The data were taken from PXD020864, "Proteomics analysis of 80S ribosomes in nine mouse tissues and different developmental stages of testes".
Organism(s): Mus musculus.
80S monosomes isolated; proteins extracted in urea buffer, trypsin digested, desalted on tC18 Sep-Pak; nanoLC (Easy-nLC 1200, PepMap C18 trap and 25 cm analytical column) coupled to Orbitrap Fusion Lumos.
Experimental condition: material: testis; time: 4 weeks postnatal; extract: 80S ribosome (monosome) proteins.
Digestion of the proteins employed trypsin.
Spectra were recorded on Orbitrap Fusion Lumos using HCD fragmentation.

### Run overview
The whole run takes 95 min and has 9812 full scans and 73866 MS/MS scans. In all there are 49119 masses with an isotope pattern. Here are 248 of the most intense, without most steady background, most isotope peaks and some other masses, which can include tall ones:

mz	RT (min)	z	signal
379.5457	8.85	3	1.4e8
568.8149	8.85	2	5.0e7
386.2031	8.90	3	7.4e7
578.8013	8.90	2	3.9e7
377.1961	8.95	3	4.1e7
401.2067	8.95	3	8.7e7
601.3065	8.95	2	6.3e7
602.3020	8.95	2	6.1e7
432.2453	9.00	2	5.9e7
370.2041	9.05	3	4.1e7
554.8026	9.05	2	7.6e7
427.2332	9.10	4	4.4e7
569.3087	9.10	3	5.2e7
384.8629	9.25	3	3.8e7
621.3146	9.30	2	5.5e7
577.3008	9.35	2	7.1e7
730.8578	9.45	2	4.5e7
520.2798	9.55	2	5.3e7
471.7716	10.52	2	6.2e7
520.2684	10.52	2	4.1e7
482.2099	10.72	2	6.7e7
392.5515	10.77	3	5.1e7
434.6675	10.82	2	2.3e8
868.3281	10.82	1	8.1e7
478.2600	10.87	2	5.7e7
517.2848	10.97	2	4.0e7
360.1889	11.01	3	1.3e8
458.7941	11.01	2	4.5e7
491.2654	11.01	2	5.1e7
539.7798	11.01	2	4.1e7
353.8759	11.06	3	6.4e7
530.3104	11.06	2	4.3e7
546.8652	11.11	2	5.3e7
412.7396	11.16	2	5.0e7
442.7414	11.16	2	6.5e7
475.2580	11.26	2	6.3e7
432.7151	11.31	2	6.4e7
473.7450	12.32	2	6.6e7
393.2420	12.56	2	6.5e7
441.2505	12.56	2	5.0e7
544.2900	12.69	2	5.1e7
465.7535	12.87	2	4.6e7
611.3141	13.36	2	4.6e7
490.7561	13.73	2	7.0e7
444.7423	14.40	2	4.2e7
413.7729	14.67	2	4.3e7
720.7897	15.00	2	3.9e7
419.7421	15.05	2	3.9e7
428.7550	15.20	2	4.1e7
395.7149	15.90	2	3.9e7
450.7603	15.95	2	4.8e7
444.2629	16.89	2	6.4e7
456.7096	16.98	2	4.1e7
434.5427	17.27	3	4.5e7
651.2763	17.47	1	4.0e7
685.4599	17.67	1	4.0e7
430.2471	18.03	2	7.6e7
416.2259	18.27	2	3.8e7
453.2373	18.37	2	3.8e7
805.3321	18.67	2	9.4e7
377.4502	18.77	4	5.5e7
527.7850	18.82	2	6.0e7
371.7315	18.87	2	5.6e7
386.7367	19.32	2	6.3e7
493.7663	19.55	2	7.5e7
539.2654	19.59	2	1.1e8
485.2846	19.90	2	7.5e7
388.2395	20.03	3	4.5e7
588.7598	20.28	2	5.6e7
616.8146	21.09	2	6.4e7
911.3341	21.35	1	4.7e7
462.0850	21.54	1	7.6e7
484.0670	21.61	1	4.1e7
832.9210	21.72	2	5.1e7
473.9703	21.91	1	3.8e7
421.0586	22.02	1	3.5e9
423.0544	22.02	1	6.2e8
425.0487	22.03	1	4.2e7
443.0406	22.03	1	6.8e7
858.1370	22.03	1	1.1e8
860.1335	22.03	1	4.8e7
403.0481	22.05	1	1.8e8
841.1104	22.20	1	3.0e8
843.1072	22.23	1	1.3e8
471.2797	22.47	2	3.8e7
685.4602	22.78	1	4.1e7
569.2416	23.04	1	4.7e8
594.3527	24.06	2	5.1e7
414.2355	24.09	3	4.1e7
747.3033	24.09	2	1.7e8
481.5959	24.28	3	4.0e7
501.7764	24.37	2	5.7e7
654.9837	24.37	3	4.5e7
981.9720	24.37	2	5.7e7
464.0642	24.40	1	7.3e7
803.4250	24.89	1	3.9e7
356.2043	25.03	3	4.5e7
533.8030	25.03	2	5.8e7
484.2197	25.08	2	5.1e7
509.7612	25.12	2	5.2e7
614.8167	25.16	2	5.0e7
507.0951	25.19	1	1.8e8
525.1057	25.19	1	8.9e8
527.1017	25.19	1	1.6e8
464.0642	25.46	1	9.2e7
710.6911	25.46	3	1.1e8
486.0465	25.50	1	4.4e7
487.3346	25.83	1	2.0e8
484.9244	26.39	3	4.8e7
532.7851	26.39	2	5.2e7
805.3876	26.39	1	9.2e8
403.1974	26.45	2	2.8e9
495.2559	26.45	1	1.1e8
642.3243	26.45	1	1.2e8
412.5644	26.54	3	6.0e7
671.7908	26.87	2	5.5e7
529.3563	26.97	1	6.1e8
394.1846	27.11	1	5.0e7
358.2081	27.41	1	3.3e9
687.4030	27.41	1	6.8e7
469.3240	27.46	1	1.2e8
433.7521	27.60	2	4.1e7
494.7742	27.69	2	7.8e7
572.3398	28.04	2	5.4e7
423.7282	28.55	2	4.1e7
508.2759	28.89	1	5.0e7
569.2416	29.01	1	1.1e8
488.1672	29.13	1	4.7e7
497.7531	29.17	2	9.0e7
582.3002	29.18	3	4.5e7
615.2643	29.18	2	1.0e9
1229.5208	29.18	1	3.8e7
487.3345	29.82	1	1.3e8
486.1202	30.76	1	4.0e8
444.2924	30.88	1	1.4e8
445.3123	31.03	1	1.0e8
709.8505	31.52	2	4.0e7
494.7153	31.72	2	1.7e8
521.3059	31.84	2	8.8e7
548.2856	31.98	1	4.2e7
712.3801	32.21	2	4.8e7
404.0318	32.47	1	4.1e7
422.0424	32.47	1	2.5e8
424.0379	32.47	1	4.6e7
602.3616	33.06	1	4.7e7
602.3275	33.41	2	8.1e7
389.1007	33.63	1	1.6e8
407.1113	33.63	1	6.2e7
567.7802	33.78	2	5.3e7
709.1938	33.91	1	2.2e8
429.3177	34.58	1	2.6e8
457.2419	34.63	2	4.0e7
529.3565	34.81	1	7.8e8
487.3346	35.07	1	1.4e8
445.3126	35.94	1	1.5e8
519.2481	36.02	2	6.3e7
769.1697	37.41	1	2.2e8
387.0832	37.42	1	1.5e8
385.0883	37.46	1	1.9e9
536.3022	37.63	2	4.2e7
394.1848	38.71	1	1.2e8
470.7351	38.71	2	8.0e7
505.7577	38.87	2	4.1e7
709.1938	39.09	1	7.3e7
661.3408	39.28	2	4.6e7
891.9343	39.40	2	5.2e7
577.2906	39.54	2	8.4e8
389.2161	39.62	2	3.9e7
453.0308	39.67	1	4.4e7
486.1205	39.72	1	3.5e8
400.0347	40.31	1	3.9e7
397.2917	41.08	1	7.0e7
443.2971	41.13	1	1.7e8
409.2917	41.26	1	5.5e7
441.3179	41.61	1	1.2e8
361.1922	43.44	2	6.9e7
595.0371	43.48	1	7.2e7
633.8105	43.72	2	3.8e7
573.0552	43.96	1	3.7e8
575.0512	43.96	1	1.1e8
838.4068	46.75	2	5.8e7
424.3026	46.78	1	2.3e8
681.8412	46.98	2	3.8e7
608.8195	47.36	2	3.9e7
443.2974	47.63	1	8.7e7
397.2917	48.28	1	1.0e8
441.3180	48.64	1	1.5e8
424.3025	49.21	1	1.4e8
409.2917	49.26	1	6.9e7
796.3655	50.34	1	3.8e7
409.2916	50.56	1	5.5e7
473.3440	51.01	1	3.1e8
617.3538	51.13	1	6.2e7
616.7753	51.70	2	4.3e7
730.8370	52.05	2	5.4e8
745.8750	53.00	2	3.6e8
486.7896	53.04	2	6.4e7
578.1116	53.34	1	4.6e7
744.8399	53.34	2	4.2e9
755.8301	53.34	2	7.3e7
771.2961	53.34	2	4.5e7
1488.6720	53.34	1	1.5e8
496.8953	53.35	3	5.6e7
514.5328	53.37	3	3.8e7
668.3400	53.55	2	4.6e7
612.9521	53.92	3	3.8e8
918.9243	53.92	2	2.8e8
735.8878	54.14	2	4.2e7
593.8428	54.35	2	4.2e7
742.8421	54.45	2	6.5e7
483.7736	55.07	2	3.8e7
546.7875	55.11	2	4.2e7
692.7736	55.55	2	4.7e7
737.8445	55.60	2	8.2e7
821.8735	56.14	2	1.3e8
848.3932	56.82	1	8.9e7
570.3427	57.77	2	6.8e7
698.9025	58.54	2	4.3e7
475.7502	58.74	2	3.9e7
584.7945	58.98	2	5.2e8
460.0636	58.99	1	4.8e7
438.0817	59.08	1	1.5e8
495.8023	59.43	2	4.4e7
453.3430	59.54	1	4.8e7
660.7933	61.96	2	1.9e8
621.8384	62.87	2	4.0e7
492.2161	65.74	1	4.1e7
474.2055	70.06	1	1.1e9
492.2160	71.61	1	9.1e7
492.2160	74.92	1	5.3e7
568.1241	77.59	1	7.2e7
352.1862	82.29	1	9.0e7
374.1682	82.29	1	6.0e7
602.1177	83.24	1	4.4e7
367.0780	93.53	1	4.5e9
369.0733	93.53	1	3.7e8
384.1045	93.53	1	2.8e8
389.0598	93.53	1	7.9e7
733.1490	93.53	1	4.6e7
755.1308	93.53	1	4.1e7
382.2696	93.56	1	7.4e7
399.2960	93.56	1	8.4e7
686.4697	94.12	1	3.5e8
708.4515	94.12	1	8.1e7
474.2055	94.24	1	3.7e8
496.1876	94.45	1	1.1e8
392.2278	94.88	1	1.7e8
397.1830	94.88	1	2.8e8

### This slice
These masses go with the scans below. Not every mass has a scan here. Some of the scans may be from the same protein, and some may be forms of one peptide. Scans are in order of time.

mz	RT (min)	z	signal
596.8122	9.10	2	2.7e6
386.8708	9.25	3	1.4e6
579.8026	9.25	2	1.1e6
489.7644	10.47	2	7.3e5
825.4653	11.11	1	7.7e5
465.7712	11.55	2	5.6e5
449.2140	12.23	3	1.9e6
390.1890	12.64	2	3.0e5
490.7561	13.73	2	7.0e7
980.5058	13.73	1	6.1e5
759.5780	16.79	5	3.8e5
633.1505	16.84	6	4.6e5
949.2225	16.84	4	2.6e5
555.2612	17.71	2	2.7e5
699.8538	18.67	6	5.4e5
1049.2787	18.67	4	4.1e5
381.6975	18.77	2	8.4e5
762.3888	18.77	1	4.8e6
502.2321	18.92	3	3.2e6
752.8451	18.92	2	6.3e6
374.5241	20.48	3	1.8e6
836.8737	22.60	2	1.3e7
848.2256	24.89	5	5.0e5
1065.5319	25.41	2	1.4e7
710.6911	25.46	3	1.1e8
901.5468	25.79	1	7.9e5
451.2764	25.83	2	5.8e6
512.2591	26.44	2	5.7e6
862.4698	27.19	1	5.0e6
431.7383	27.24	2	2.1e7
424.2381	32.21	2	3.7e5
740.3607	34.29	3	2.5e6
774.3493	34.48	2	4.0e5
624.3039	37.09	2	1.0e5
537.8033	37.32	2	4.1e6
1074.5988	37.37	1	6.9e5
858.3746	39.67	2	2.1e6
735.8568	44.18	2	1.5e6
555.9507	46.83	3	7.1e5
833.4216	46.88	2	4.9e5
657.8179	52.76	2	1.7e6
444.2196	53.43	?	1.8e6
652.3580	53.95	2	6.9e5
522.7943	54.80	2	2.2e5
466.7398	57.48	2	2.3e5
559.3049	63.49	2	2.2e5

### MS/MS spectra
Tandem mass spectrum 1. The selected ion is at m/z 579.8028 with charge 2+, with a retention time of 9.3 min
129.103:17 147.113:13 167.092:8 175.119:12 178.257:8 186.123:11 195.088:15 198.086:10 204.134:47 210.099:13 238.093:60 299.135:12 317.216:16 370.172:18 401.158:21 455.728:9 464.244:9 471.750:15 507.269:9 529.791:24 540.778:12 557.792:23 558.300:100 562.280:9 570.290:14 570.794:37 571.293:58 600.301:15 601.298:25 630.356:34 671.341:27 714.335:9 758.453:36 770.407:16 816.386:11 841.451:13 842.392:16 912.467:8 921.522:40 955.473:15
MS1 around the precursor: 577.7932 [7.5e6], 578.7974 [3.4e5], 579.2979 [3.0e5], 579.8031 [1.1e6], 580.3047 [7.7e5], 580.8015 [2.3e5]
Rank 1: (carb)-GHYKGQQIGK
ID confidence: highly likely
What each peak is:
147.113,y1
204.134,y2
317.216,y3
630.356,y6
758.453,y7
921.522,y8
529.791,y9^2
238.093,b2
401.158,b3
714.335,b6
842.392,b7
955.473,b8
129.103,y1-H2O
186.123,y2-H2O
210.099,a2
570.794,prec-H2O^2
571.293,prec-NH3^2

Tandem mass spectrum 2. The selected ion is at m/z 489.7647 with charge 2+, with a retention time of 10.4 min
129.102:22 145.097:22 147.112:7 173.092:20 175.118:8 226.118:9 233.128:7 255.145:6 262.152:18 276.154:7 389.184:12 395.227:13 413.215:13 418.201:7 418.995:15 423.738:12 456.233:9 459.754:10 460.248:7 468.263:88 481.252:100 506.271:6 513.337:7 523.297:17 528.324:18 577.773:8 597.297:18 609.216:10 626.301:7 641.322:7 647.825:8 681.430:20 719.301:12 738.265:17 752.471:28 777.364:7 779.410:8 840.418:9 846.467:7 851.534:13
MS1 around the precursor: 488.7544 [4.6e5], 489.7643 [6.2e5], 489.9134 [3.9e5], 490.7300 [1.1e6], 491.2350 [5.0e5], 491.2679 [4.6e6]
Rank 1: (carb)-RQQPPGPR
ID confidence: less likely
What each peak is:
175.118,y1
523.297,y5
262.152,y5^2
779.410,y7
456.233,b3
255.145,y2-NH3
506.271,y5-NH3
481.252,prec-NH3^2

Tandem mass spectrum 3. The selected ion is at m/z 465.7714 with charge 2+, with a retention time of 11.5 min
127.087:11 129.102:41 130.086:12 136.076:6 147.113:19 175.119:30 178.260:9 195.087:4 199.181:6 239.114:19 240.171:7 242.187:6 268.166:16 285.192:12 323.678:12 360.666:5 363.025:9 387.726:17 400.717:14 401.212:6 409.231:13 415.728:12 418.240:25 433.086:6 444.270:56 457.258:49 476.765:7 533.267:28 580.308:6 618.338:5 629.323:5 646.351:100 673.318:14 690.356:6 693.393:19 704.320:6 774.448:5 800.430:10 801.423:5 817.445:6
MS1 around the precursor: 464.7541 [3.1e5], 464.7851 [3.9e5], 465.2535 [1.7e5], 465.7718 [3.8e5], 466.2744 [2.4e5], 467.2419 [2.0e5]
Rank 1: LK(carb)LDKDR
ID confidence: highly likely
Competing matches: (carb)-LKLDKDR (less likely)
These differ only in where the modification sits.
What each peak is, taking the likeliest candidate:
175.119,y1
418.240,y3
533.267,y4
646.351,y5
323.678,y5^2
817.445,y6
409.231,y6^2
285.192,b2
401.212,y3-NH3
629.323,y5-NH3
800.430,y6-NH3
400.717,y6-NH3^2
268.166,b2-NH3
457.258,prec-NH3^2

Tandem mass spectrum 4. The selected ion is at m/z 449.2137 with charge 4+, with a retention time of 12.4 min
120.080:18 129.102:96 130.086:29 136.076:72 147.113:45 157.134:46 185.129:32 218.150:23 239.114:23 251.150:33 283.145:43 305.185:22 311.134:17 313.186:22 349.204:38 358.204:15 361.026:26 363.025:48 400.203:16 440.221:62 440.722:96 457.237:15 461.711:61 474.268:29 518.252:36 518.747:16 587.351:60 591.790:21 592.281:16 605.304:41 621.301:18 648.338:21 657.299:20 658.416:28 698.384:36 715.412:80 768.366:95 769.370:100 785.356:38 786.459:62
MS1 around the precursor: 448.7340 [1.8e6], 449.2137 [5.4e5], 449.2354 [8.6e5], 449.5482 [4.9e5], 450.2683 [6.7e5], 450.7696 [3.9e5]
Rank 1: no confident match

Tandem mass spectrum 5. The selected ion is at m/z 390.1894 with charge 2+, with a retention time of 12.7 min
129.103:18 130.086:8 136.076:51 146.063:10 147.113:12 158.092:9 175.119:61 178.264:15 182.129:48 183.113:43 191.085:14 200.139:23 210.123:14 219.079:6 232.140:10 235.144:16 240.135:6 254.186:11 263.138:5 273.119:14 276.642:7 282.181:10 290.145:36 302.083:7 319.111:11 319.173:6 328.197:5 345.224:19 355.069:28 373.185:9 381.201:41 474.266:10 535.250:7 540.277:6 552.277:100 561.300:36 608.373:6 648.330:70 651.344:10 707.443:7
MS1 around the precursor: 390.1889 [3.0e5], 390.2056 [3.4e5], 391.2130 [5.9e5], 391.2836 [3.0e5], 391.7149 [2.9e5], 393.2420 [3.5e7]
Rank 1: MSSEIGR
ID confidence: almost certain
What each peak is:
175.119,y1
232.140,y2
345.224,y3
474.266,y4
561.300,y5
648.330,y6
219.079,b2
158.092,y1-NH3
328.197,y3-NH3
191.085,a2

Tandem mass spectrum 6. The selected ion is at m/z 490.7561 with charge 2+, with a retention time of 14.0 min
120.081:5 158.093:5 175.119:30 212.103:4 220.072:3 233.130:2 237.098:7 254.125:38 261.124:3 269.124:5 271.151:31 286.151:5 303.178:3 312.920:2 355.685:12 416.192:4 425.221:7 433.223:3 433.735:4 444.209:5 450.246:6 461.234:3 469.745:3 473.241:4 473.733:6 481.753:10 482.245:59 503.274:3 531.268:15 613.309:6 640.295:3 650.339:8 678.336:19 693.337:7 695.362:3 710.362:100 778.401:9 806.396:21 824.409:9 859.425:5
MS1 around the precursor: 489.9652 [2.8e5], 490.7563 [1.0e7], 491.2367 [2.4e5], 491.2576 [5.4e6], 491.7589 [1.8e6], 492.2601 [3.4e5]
Rank 1: NRPYFQR
ID confidence: almost certain
What each peak is:
175.119,y1
303.178,y2
450.246,y3
613.309,y4
710.362,y5
355.685,y5^2
433.735,y6^2
271.151,b2
531.268,b4
678.336,b5
806.396,b6
158.093,y1-NH3
286.151,y2-NH3
433.223,y3-NH3
693.337,y5-NH3
425.221,y6-NH3^2
254.125,b2-NH3
503.274,a4
650.339,a5
778.401,a6
481.753,prec-H2O^2
482.245,prec-NH3^2
233.130,int PY-CO
261.124,int PY
120.081,immonium F

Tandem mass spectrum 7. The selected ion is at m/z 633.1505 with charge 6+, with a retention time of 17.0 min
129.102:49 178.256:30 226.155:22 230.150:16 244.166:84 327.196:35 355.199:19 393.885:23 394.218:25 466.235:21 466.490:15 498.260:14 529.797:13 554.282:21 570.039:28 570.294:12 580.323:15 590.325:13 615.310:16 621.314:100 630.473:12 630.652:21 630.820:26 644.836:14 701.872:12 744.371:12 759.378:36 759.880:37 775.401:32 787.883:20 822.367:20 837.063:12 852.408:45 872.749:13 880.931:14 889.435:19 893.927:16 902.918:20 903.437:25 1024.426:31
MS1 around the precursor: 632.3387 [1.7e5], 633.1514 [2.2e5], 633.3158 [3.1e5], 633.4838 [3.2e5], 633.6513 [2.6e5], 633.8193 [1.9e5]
Rank 1: RPRPPQQPTTEGGDGETKPSQGPTDGSRPEPQRPR
ID confidence: highly likely
What each peak is:
327.196,y5^2
590.325,y10^2
393.885,y10^3
498.260,y13^3
775.401,y14^2
621.314,y17^3
529.797,b9^2
580.323,b10^2
644.836,b11^2
701.872,b13^2
759.378,b14^2
787.883,b15^2
852.408,b16^2
902.918,b17^2
893.927,b17-H2O^2
226.155,int KP
230.150,int TK
394.218,y10^3 isotope
759.880,b14^2 isotope

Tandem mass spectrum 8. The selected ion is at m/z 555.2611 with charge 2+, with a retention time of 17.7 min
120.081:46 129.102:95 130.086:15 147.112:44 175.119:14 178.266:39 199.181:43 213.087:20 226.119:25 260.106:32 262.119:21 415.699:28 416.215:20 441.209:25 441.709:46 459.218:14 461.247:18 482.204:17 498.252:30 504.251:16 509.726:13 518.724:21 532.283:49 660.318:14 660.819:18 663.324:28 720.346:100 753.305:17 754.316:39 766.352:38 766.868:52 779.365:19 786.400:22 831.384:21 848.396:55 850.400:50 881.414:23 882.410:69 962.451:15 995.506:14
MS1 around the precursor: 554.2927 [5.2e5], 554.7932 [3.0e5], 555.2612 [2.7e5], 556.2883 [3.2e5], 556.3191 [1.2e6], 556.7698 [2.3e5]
Rank 1: FNQGMANTAR
ID confidence: almost certain
What each peak is:
175.119,y1
461.247,y4
532.283,y5
663.324,y6
720.346,y7
962.451,y9
262.119,b2
831.384,y8-NH3
415.699,y8-H2O^2
260.106,int GMA
120.081,immonium F

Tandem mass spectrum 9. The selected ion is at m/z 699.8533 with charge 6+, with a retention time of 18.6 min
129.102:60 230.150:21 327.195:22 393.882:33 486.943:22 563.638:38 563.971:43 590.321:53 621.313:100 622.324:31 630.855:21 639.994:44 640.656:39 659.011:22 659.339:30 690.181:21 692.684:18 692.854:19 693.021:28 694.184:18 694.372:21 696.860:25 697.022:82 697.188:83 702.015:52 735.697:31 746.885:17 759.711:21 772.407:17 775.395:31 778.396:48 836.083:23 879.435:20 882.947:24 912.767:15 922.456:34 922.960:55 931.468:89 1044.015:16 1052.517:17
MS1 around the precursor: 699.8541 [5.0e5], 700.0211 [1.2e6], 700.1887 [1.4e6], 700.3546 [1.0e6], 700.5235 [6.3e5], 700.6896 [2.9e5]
Compared with scan 7, the neutral mass is about 400.22 Da heavier. Recurring here: scan 7's y5^2, y10^2, y10^3, y14^2 and y17^3. Shifted by that mass, divided by the ion's charge: that scan's b16^2 to 1052.517 (b19^2 here).
Rank 1: RPFRPRPPQQPTTEGGDGETKPSQGPTDGSRPEPQRPR
ID confidence: highly likely
What each peak is:
327.195,y5^2
590.321,y10^2
393.882,y10^3
746.885,y13^2
775.395,y14^2
882.947,y16^2
931.468,y17^2
621.313,y17^3
759.711,y21^3
912.767,y26^3
630.855,b10^2
486.943,b12^3
563.638,b14^3
639.994,b17^3
1052.517,b19^2
702.015,b19^3
735.697,b20^3
778.396,b21^3
922.456,y17-H2O^2
922.960,y17-NH3^2
1044.015,b19-NH3^2
696.860,prec-H2O^6
697.022,prec-NH3^6
230.150,int TK
563.971,b14^3 isotope
697.188,prec-NH3^6 isotope

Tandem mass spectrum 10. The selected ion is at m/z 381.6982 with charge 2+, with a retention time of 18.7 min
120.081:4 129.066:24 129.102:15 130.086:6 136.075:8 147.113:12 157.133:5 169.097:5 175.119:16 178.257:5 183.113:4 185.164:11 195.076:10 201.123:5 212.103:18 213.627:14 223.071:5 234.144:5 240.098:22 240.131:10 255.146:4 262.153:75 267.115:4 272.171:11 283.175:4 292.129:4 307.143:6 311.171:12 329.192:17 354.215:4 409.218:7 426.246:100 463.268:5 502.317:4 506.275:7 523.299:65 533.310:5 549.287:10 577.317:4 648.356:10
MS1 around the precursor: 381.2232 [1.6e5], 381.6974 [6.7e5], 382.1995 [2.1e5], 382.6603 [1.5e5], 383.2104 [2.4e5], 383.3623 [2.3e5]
Rank 1: (pyro)-QQPPGPR
ID confidence: almost certain
What each peak is:
175.119,y1
272.171,y2
329.192,y3
426.246,y4
213.627,y4^2
523.299,y5
262.153,y5^2
240.098,b2
255.146,y2-NH3
409.218,y4-NH3
506.275,y5-NH3
223.071,b2-NH3
212.103,a2

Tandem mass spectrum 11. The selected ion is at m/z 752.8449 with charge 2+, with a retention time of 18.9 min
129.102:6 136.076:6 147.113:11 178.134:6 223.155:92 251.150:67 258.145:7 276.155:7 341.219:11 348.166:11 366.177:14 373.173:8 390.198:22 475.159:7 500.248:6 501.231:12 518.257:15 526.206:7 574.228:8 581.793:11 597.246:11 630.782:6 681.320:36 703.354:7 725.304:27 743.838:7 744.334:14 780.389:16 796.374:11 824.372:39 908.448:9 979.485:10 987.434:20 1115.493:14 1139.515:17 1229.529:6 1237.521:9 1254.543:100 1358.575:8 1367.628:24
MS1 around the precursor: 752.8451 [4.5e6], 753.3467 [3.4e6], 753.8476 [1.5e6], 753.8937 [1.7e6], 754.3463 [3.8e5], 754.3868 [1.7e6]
Rank 1: HIDC(cam)AQVYQNEK
ID confidence: almost certain
What each peak is:
147.113,y1
276.155,y2
390.198,y3
518.257,y4
681.320,y5
780.389,y6
908.448,y7
979.485,y8
1139.515,y9
1254.543,y10
1367.628,y11
251.150,b2
366.177,b3
526.206,b4
597.246,b5
725.304,b6
824.372,b7
987.434,b8
1115.493,b9
1229.529,b10
1358.575,b11
129.102,y1-H2O
258.145,y2-H2O
373.173,y3-NH3
500.248,y4-H2O
501.231,y4-NH3
1237.521,y10-NH3
348.166,b3-H2O
223.155,a2
796.374,a7
743.838,prec-H2O^2
744.334,prec-NH3^2
475.159,int DC(cam)AQ
136.076,immonium Y

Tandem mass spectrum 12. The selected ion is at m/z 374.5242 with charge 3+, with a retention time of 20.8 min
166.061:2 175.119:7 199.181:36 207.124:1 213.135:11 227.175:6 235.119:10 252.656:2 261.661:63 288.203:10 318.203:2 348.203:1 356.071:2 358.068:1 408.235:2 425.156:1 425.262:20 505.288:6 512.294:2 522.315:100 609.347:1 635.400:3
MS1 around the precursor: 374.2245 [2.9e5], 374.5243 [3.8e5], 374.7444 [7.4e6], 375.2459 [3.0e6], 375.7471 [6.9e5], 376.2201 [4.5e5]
Rank 1: (carb)-HFNAPSHIR
ID confidence: highly likely
What each peak is:
175.119,y1
288.203,y2
425.262,y3
213.135,y3^2
512.294,y4
609.347,y5
408.235,y3-NH3
425.156,b3-NH3

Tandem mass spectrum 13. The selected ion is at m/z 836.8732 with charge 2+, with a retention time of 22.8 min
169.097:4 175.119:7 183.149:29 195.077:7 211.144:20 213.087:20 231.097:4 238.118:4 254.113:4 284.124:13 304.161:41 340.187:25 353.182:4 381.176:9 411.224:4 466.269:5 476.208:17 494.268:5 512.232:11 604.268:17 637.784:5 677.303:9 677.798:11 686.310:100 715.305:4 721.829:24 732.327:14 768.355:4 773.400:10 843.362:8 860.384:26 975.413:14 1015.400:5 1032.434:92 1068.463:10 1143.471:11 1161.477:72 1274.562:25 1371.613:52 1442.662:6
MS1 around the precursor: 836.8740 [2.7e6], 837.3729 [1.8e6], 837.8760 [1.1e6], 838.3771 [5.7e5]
Rank 1: ETAPLEGDQQQGDER
ID confidence: almost certain
What each peak is:
175.119,y1
304.161,y2
476.208,y4
604.268,y5
732.327,y6
860.384,y7
975.413,y8
1032.434,y9
1161.477,y10
1274.562,y11
637.784,y11^2
1371.613,y12
686.310,y12^2
1442.662,y13
721.829,y13^2
231.097,b2
715.305,y6-NH3
843.362,y7-NH3
1015.400,y9-NH3
1143.471,y10-H2O
677.303,y12-H2O^2
677.798,y12-NH3^2
213.087,b2-H2O
284.124,b3-H2O
381.176,b4-H2O
169.097,int AP
183.149,int PL-CO
211.144,int PL
340.187,int PLE
411.224,int APLE
512.232,int PLEGD

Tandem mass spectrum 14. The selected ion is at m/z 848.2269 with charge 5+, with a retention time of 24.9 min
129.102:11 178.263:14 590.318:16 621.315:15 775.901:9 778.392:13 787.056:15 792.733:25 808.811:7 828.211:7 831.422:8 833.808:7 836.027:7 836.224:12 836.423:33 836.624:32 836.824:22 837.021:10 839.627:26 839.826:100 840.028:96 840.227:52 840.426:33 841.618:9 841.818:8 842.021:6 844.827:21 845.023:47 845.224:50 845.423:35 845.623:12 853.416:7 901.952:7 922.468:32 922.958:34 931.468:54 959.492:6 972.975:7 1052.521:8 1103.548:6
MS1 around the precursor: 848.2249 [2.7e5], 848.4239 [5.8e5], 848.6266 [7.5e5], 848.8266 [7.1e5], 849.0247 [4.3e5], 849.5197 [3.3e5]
Rank 1: unassigned

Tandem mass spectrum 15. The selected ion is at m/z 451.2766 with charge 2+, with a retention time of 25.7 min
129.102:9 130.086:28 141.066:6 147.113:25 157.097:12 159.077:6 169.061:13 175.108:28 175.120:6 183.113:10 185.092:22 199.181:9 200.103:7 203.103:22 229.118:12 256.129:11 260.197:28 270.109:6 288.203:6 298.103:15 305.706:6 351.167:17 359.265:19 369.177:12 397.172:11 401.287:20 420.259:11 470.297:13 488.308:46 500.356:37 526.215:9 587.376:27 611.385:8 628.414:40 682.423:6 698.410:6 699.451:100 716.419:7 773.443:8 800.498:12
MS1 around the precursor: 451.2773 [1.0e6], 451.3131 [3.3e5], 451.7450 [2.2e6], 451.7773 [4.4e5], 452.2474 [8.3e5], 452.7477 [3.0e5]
Rank 1: TTAQVLIR
ID confidence: almost certain
What each peak is:
175.120,y1
288.203,y2
401.287,y3
500.356,y4
628.414,y5
699.451,y6
800.498,y7
203.103,b2
611.385,y5-NH3
682.423,y6-NH3
185.092,b2-H2O
256.129,b3-H2O
175.108,a2
200.103,int AQ
Looks chimeric with: EGEVEVLK/2 at m/z 451.74, with y1 147.113, y2 260.197, y3 359.265, y4 488.308, y5 587.376, y6 716.419, y7 773.443

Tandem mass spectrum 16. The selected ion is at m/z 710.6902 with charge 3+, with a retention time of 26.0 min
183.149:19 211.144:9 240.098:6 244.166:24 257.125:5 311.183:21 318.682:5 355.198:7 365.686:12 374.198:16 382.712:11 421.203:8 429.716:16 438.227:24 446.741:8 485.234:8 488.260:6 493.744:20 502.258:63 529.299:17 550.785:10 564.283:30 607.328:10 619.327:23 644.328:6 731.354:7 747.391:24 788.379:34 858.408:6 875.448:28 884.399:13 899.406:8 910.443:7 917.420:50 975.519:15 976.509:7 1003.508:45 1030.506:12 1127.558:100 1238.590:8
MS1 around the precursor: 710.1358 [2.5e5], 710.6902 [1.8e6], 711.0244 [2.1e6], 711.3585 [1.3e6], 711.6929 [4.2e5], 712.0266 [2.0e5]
Rank 1: GPRPPNQQQPIEGSDGVEPK
ID confidence: almost certain
What each peak is:
244.166,y2
529.299,y5
644.328,y6
731.354,y7
788.379,y8
917.420,y9
1030.506,y10
1127.558,y11
564.283,y11^2
910.443,y17^2
311.183,b3
619.327,b6
747.391,b7
374.198,b7^2
875.448,b8
438.227,b8^2
1003.508,b9
502.258,b9^2
550.785,b10^2
607.328,b11^2
355.198,y3-H2O
899.406,y9-H2O
1238.590,y12-NH3
488.260,b5-NH3
365.686,b7-NH3^2
429.716,b8-NH3^2
493.744,b9-NH3^2
975.519,a9
183.149,int PI-CO
211.144,int PI
257.125,int QQ

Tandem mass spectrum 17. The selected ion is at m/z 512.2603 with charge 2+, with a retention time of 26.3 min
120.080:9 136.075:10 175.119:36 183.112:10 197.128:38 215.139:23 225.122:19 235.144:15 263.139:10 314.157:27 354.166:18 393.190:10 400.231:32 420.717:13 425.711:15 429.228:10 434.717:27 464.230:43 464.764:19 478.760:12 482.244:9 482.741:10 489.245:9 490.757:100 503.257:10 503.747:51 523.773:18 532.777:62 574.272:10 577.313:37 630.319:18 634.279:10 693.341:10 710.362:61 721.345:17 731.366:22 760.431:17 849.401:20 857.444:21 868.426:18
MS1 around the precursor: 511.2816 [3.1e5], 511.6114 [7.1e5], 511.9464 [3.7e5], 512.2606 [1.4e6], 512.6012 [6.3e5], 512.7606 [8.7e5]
Relative to scan 6, this peptide measures about 43.01 Da heavier. Recurring here: that scan's y1 and y5. Shifted by that mass: scan 6's b2 to 314.157, b4 to 574.272, b5 to 721.345, b6 to 849.401.
Rank 1: (carb)-NRPYFQR
ID confidence: about even
What each peak is:
175.119,y1
710.362,y5
314.157,b2
574.272,b4
721.345,b5
849.401,b6
693.341,y5-NH3
503.257,prec-H2O^2
503.747,prec-NH3^2
120.080,immonium F
136.075,immonium Y

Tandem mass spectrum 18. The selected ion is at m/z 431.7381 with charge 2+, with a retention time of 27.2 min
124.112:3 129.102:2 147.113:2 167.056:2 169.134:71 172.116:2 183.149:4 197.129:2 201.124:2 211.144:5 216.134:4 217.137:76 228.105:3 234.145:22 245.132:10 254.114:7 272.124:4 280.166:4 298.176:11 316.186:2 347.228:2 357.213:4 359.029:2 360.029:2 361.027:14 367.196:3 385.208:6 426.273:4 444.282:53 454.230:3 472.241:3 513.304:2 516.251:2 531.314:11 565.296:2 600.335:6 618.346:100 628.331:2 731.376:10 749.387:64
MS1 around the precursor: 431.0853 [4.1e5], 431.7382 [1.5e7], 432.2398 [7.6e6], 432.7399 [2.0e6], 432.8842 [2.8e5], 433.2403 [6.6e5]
Rank 1: IMSSPLSK
ID confidence: almost certain
What each peak is:
147.113,y1
234.145,y2
347.228,y3
444.282,y4
531.314,y5
618.346,y6
749.387,y7
245.132,b2
516.251,b5
129.102,y1-H2O
216.134,y2-H2O
426.273,y4-H2O
513.304,y5-H2O
600.335,y6-H2O
731.376,y7-H2O
217.137,a2
183.149,int PL-CO
201.124,int LS
211.144,int PL
254.114,int SSP-H2O
272.124,int SSP
280.166,int SPL-H2O
298.176,int SPL
385.208,int SSPL

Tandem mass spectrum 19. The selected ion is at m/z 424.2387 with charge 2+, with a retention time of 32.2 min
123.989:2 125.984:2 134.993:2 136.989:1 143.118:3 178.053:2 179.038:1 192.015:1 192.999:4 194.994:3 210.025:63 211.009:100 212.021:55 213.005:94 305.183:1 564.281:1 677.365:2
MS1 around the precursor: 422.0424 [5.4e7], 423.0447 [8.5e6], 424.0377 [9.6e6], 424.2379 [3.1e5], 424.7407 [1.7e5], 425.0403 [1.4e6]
Rank 1: GILC(cam)VTGK
ID confidence: highly likely
What each peak is:
305.183,y3
564.281,y5
677.365,y6
143.118,a2

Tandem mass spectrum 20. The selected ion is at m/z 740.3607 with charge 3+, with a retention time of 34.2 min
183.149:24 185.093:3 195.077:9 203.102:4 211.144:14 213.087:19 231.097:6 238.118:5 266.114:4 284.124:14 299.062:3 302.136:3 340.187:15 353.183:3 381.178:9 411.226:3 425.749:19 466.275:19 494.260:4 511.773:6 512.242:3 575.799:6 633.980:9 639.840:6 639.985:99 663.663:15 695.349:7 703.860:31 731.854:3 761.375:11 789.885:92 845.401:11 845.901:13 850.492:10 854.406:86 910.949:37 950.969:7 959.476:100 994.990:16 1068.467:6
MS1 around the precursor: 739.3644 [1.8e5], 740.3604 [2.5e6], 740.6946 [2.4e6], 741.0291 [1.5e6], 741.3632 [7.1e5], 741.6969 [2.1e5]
Relative to scan 13, this peptide measures about 546.33 Da heavier. Shared peaks include that scan's b2. Moved by the same mass, divided by the ion's charge: scan 13's y2 to 850.492 (y7 here), y11^2 to 910.949 (y16^2 here), y12^2 to 959.476 (y17^2 here), y13^2 to 994.990 (y18^2 here).
Rank 1: ETAPLEGDQQQGDERVPPPR
ID confidence: almost certain
What each peak is:
466.275,y4
850.492,y7
425.749,y7^2
511.773,y9^2
575.799,y10^2
703.860,y12^2
761.375,y13^2
789.885,y14^2
854.406,y15^2
910.949,y16^2
959.476,y17^2
639.985,y17^3
994.990,y18^2
663.663,y18^3
231.097,b2
302.136,b3
695.349,y12-NH3^2
845.401,y15-H2O^2
845.901,y15-NH3^2
950.969,y17-NH3^2
213.087,b2-H2O
284.124,b3-H2O
381.178,b4-H2O
494.260,b5-H2O
203.102,a2
183.149,int PL-CO
211.144,int PL
340.187,int PLE
411.226,int APLE

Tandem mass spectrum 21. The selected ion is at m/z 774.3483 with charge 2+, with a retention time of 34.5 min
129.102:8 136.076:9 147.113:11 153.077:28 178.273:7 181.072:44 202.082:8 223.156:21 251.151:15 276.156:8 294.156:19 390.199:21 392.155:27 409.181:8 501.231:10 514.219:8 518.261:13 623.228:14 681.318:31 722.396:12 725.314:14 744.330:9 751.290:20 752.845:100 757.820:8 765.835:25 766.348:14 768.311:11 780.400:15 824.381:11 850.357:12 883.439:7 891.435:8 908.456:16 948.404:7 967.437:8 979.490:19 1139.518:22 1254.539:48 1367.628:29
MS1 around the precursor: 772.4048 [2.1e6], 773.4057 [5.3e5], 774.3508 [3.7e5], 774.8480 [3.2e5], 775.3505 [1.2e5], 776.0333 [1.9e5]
Against scan 11, this peptide measures about 43.01 Da heavier. Recurring here: scan 11's y3, y4, y5, y7, y8, y9, y10 and y11. Moved by the same mass: that scan's b2 to 294.156, b3 to 409.181, b6 to 768.311.
Rank 1: (carb)-HIDC(cam)AQVYQNEK
ID confidence: highly likely
What each peak is:
147.113,y1
276.156,y2
390.199,y3
518.261,y4
681.318,y5
908.456,y7
979.490,y8
1139.518,y9
1254.539,y10
1367.628,y11
181.072,b1
294.156,b2
409.181,b3
768.311,b6
129.102,y1-H2O
501.231,y4-NH3
751.290,b6-NH3
850.357,b7-NH3
153.077,a1
765.835,prec-NH3^2
136.076,immonium Y

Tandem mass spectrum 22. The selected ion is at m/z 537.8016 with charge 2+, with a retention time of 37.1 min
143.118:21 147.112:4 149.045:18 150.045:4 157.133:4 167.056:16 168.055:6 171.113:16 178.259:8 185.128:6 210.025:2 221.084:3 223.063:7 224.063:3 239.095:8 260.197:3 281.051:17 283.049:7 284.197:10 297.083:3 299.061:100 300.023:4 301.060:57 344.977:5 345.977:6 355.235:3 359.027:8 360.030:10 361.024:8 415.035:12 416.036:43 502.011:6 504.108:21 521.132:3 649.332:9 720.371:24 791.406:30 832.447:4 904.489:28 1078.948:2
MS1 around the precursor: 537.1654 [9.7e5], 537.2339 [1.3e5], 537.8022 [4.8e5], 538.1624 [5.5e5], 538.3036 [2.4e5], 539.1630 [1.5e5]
Rank 1: AVLAANGSMLK
ID confidence: almost certain
What each peak is:
147.112,y1
260.197,y2
649.332,y6
720.371,y7
791.406,y8
904.489,y9
171.113,b2
284.197,b3
355.235,b4
143.118,a2

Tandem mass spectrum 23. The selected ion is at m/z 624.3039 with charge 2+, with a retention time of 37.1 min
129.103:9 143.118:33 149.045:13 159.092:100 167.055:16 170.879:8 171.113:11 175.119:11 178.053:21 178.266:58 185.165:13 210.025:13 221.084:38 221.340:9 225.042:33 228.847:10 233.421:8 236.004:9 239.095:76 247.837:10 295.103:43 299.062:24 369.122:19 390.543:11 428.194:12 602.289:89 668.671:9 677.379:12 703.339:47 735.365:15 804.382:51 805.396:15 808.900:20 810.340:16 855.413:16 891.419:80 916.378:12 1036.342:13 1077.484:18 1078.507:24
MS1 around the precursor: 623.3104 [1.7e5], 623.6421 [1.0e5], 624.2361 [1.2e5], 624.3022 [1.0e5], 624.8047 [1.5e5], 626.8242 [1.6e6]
Rank 1: GIWSTTPSNER
ID confidence: almost certain
What each peak is:
175.119,y1
602.289,y5
703.339,y6
804.382,y7
891.419,y8
1077.484,y9
171.113,b2
143.118,a2
159.092,immonium W

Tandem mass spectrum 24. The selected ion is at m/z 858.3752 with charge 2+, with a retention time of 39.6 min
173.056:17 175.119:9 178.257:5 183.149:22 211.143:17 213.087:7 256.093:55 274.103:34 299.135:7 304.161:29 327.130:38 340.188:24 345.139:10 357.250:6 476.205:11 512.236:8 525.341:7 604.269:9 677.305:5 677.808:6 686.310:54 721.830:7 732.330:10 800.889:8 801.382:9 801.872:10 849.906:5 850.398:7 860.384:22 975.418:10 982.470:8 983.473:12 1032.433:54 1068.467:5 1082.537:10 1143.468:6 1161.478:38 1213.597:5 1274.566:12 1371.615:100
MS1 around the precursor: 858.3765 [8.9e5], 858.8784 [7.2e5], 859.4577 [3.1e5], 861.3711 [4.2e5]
Relative to scan 13, the neutral mass is about 43.00 Da heavier. The peaks in common include scan 13's y7, y8, y9, y10, y11, y12, y12^2 and y13^2. Moved by the same mass: scan 13's b2 to 274.103.
Rank 1: (carb)-ETAPLEGDQQQGDER
ID confidence: highly likely
What each peak is:
175.119,y1
304.161,y2
476.205,y4
604.269,y5
732.330,y6
860.384,y7
975.418,y8
1032.433,y9
1161.478,y10
1274.566,y11
1371.615,y12
686.310,y12^2
721.830,y13^2
173.056,b1
274.103,b2
345.139,b3
1143.468,y10-H2O
677.305,y12-H2O^2
256.093,b2-H2O
327.130,b3-H2O
183.149,int PL-CO
211.143,int PL
340.188,int PLE
512.236,int PLEGD
677.808,y12-H2O^2 isotope

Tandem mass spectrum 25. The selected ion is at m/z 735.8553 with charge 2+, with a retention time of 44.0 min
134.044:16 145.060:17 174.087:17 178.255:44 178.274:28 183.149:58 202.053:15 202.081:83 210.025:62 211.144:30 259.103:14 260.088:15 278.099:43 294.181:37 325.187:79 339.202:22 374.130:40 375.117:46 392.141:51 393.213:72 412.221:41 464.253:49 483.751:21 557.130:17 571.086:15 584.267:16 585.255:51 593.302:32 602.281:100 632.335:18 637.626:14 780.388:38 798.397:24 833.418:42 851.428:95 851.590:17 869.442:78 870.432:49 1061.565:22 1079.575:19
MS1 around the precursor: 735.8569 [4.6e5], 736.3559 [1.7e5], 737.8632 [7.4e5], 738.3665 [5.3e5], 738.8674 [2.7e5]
Rank 1: QPIAAETSAPINSGD
ID confidence: highly likely
What each peak is:
134.044,y1
278.099,y3
392.141,y4
602.281,y6
339.202,b3
798.397,b8
869.442,b9
1079.575,b11
260.088,y3-H2O
374.130,y4-H2O
375.117,y4-NH3
584.267,y6-H2O
585.255,y6-NH3
393.213,b4-NH3
464.253,b5-NH3
593.302,b6-NH3
780.388,b8-H2O
851.428,b9-H2O
1061.565,b11-H2O
145.060,int SG
174.087,int NS-CO
183.149,int PI-CO
202.081,int NS
211.144,int PI
259.103,int NSG
325.187,int PIN
412.221,int PINS

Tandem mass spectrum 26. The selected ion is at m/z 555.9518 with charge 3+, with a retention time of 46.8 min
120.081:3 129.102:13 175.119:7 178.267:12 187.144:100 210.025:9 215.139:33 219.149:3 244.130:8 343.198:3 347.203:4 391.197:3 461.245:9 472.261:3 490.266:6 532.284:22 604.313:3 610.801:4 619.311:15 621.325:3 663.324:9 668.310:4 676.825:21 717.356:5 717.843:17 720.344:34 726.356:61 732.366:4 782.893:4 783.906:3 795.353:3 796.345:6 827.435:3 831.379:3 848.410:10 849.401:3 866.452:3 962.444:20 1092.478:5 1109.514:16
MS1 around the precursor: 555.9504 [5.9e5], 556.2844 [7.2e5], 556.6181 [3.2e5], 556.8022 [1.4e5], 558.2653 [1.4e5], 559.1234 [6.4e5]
Compared with scan 8, this peptide measures about 556.33 Da heavier. Shared peaks include scan 8's y1, y4, y5, y6, y7 and y9.
Rank 1: TLVDKFNQGMANTAR
ID confidence: almost certain
What each peak is:
175.119,y1
347.203,y3
461.245,y4
532.284,y5
663.324,y6
720.344,y7
848.410,y8
962.444,y9
1109.514,y10
619.311,y11^2
676.825,y12^2
726.356,y13^2
782.893,y14^2
215.139,b2
831.379,y8-NH3
1092.478,y10-NH3
610.801,y11-NH3^2
668.310,y12-NH3^2
717.356,y13-H2O^2
717.843,y13-NH3^2
187.144,a2
244.130,int DK
343.198,int VDK
391.197,int DKF
490.266,int VDKF
120.081,immonium F

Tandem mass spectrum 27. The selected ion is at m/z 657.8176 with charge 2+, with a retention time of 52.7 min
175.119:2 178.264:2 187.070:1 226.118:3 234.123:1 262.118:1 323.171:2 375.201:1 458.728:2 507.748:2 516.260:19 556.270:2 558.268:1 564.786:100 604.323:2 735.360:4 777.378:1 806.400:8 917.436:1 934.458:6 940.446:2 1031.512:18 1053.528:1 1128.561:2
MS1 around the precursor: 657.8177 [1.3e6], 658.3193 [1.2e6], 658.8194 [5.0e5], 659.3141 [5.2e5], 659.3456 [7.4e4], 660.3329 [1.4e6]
Rank 1: ADPPQAMNALMR
ID confidence: almost certain
What each peak is:
175.119,y1
604.323,y5
735.360,y6
806.400,y7
934.458,y8
1031.512,y9
516.260,y9^2
1128.561,y10
564.786,y10^2
187.070,b2
917.436,y8-NH3
507.748,y9-NH3^2
556.270,y10-NH3^2
226.118,int PQ
323.171,int PPQ

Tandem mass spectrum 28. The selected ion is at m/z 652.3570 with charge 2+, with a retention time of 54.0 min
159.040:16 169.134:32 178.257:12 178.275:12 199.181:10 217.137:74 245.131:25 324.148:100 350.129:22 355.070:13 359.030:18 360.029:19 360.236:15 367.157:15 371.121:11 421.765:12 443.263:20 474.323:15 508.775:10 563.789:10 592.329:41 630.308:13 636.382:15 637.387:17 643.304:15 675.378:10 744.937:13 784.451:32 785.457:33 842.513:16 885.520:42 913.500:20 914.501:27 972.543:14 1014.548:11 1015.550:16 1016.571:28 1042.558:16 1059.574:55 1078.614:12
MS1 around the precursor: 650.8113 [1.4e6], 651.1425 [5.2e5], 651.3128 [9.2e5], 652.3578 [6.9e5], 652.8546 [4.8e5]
Rank 1: IMSSPLSK(carb)ELR
ID confidence: about even
What each peak is:
675.378,y5
885.520,y7
443.263,y7^2
972.543,y8
1059.574,y9
245.131,b2
1042.558,y9-NH3
217.137,a2

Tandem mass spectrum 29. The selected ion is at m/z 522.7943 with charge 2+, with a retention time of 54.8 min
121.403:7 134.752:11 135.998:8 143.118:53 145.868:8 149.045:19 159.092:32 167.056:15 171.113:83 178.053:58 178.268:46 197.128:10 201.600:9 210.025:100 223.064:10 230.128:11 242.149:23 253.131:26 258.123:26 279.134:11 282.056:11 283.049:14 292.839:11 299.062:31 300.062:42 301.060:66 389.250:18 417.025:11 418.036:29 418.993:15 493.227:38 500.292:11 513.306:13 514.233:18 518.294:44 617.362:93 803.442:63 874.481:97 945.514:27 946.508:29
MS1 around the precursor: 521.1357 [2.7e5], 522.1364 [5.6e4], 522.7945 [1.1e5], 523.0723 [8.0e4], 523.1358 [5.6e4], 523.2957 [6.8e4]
Rank 1: VAAWVETLR
ID confidence: almost certain
What each peak is:
389.250,y3
518.294,y4
617.362,y5
803.442,y6
874.481,y7
945.514,y8
171.113,b2
242.149,b3
143.118,a2
230.128,int AW-CO
258.123,int AW
159.092,immonium W

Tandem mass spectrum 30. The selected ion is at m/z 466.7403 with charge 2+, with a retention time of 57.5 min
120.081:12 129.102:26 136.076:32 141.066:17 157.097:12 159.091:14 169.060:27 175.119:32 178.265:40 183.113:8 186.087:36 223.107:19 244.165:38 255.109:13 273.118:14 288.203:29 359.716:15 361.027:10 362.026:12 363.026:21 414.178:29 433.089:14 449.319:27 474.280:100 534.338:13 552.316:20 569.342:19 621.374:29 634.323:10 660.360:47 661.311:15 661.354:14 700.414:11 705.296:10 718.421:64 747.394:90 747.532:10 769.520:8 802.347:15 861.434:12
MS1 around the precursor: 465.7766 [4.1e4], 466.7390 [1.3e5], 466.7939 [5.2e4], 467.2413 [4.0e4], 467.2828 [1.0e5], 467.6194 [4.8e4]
Rank 1: ANSWWLR
ID confidence: almost certain
What each peak is:
175.119,y1
288.203,y2
474.280,y3
660.360,y4
747.394,y5
861.434,y6
186.087,b2
273.118,b3
169.060,b2-NH3
255.109,b3-H2O
159.091,immonium W
Looks chimeric with: KQVVNIPSFIVR/3 at m/z 467.29, with y4 534.338, b5 569.342, y5 621.374, y6 718.421

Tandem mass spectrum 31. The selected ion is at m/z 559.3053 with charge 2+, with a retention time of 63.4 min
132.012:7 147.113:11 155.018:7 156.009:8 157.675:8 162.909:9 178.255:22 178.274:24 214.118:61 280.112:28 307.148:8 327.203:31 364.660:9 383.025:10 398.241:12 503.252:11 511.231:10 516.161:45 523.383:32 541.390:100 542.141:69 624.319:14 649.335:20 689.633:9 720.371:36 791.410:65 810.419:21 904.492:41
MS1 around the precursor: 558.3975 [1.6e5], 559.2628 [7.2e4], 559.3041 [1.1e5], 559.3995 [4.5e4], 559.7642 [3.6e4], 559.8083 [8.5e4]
Compared with scan 22, the neutral mass is about 43.01 Da heavier. The peaks in common include scan 22's y1, y6, y7, y8 and y9. Moved by the same mass: scan 22's b2 to 214.118, b3 to 327.203, b4 to 398.241.
Rank 1: (carb)-AVLAANGSMLK
ID confidence: more likely than not
What each peak is:
147.113,y1
649.335,y6
720.371,y7
791.410,y8
904.492,y9
214.118,b2
327.203,b3
398.241,b4

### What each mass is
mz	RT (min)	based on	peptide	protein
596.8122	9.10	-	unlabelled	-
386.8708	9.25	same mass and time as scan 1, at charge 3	(carb)-GHYKGQQIGK	Rpl26
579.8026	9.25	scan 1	(carb)-GHYKGQQIGK	Rpl26
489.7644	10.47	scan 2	(carb)-RQQPPGPR (only a guess)	Ybx2, if the peptide is right
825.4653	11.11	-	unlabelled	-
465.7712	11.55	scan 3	LK(carb)LDKDR (site uncertain)	Rpl26
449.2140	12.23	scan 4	unlabelled	-
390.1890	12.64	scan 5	MSSEIGR	Ythdc2
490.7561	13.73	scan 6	NRPYFQR	Ybx2
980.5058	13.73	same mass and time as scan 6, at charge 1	NRPYFQR	Ybx2
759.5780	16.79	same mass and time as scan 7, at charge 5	RPRPPQQPTTEGGDGETKPSQGPTDGSRPEPQRPR	Ybx2
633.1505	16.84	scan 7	RPRPPQQPTTEGGDGETKPSQGPTDGSRPEPQRPR	Ybx2
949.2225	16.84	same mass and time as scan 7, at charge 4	RPRPPQQPTTEGGDGETKPSQGPTDGSRPEPQRPR	Ybx2
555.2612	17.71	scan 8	FNQGMANTAR	Creld2
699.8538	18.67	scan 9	RPFRPRPPQQPTTEGGDGETKPSQGPTDGSRPEPQRPR	Ybx2
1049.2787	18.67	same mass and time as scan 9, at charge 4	RPFRPRPPQQPTTEGGDGETKPSQGPTDGSRPEPQRPR	Ybx2
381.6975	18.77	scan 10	(pyro)-QQPPGPR	Ybx2
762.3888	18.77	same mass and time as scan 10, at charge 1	(pyro)-QQPPGPR	Ybx2
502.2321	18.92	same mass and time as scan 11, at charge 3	HIDC(cam)AQVYQNEK	Akr1b1
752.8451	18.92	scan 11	HIDC(cam)AQVYQNEK	Akr1b1
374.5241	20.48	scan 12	(carb)-HFNAPSHIR	Rpl26
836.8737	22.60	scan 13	ETAPLEGDQQQGDER	Ybx2
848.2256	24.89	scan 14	unlabelled	-
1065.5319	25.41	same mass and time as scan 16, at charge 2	GPRPPNQQQPIEGSDGVEPK	Ybx2
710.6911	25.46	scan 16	GPRPPNQQQPIEGSDGVEPK	Ybx2
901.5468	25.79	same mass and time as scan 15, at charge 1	TTAQVLIR	Akr1b1
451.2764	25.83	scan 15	TTAQVLIR	Akr1b1
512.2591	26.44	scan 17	(carb)-NRPYFQR (uncertain)	Ybx2, if the peptide is right
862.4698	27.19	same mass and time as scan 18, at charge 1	IMSSPLSK	Rpl26
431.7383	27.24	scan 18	IMSSPLSK	Rpl26
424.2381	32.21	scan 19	GILC(cam)VTGK	Hsd3b1
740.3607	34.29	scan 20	ETAPLEGDQQQGDERVPPPR	Ybx2
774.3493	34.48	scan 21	(carb)-HIDC(cam)AQVYQNEK	Akr1b1
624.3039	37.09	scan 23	GIWSTTPSNER	Ythdc2
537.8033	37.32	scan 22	AVLAANGSMLK	Hsd3b1 (or a close relative)
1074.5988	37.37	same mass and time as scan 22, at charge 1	AVLAANGSMLK	Hsd3b1 (or a close relative)
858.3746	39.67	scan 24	(carb)-ETAPLEGDQQQGDER	Ybx2
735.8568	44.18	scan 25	QPIAAETSAPINSGD	Ybx2
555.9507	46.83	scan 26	TLVDKFNQGMANTAR	Creld2
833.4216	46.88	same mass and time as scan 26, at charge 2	TLVDKFNQGMANTAR	Creld2
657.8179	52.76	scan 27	ADPPQAMNALMR	Ilf3
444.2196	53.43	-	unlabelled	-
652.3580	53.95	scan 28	IMSSPLSK(carb)ELR (only a guess)	Rpl26, if the peptide is right
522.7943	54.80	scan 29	VAAWVETLR	Cdkn2aip
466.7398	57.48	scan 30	ANSWWLR	Atic
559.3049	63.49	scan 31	(carb)-AVLAANGSMLK (uncertain)	Hsd3b1 (or a close relative), if the peptide is right

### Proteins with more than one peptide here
- Scans 1, 3, 12 and 18: 4 peptides of Large ribosomal subunit protein uL24 (Rpl26, P61255). These scans cover residues 18-26, 29-36, 60-69 and 109-115 of its 145 residues. Scan 28 may belong here too.
- Scans 5 and 23: 2 peptides of 3'-5' RNA helicase YTHDC2 (Ythdc2, B2RR83). These scans cover residues 1323-1333 and 1363-1369 of its 1445 residues.
- Scans 6, 7, 9, 10, 13, 16, 20, 24 and 25: 8 peptides of Y-box-binding protein 2 (Ybx2, Q9Z2C8). These scans cover residues 239-278, 285-329 and 332-353 of its 360 residues. Scans 2 and 17 may belong here too.
- Scans 8 and 26: 2 peptides of Protein disulfide isomerase Creld2 (Creld2, Q9CYA0). These scans cover residues 34-48 of its 350 residues.
- Scans 11, 15 and 21: 2 peptides of Aldo-keto reductase family 1 member B1 (Akr1b1, P45376). These scans cover residues 42-53 and 244-251 of its 316 residues.
- Scans 19 and 22: 2 peptides of 3 beta-hydroxysteroid dehydrogenase/Delta 5-->4-isomerase type 1 (Hsd3b1, P24815). These scans cover residues 165-175 and 210-217 of its 373 residues. 1 of the peptides could also come from a close relative. Scan 31 may belong here too.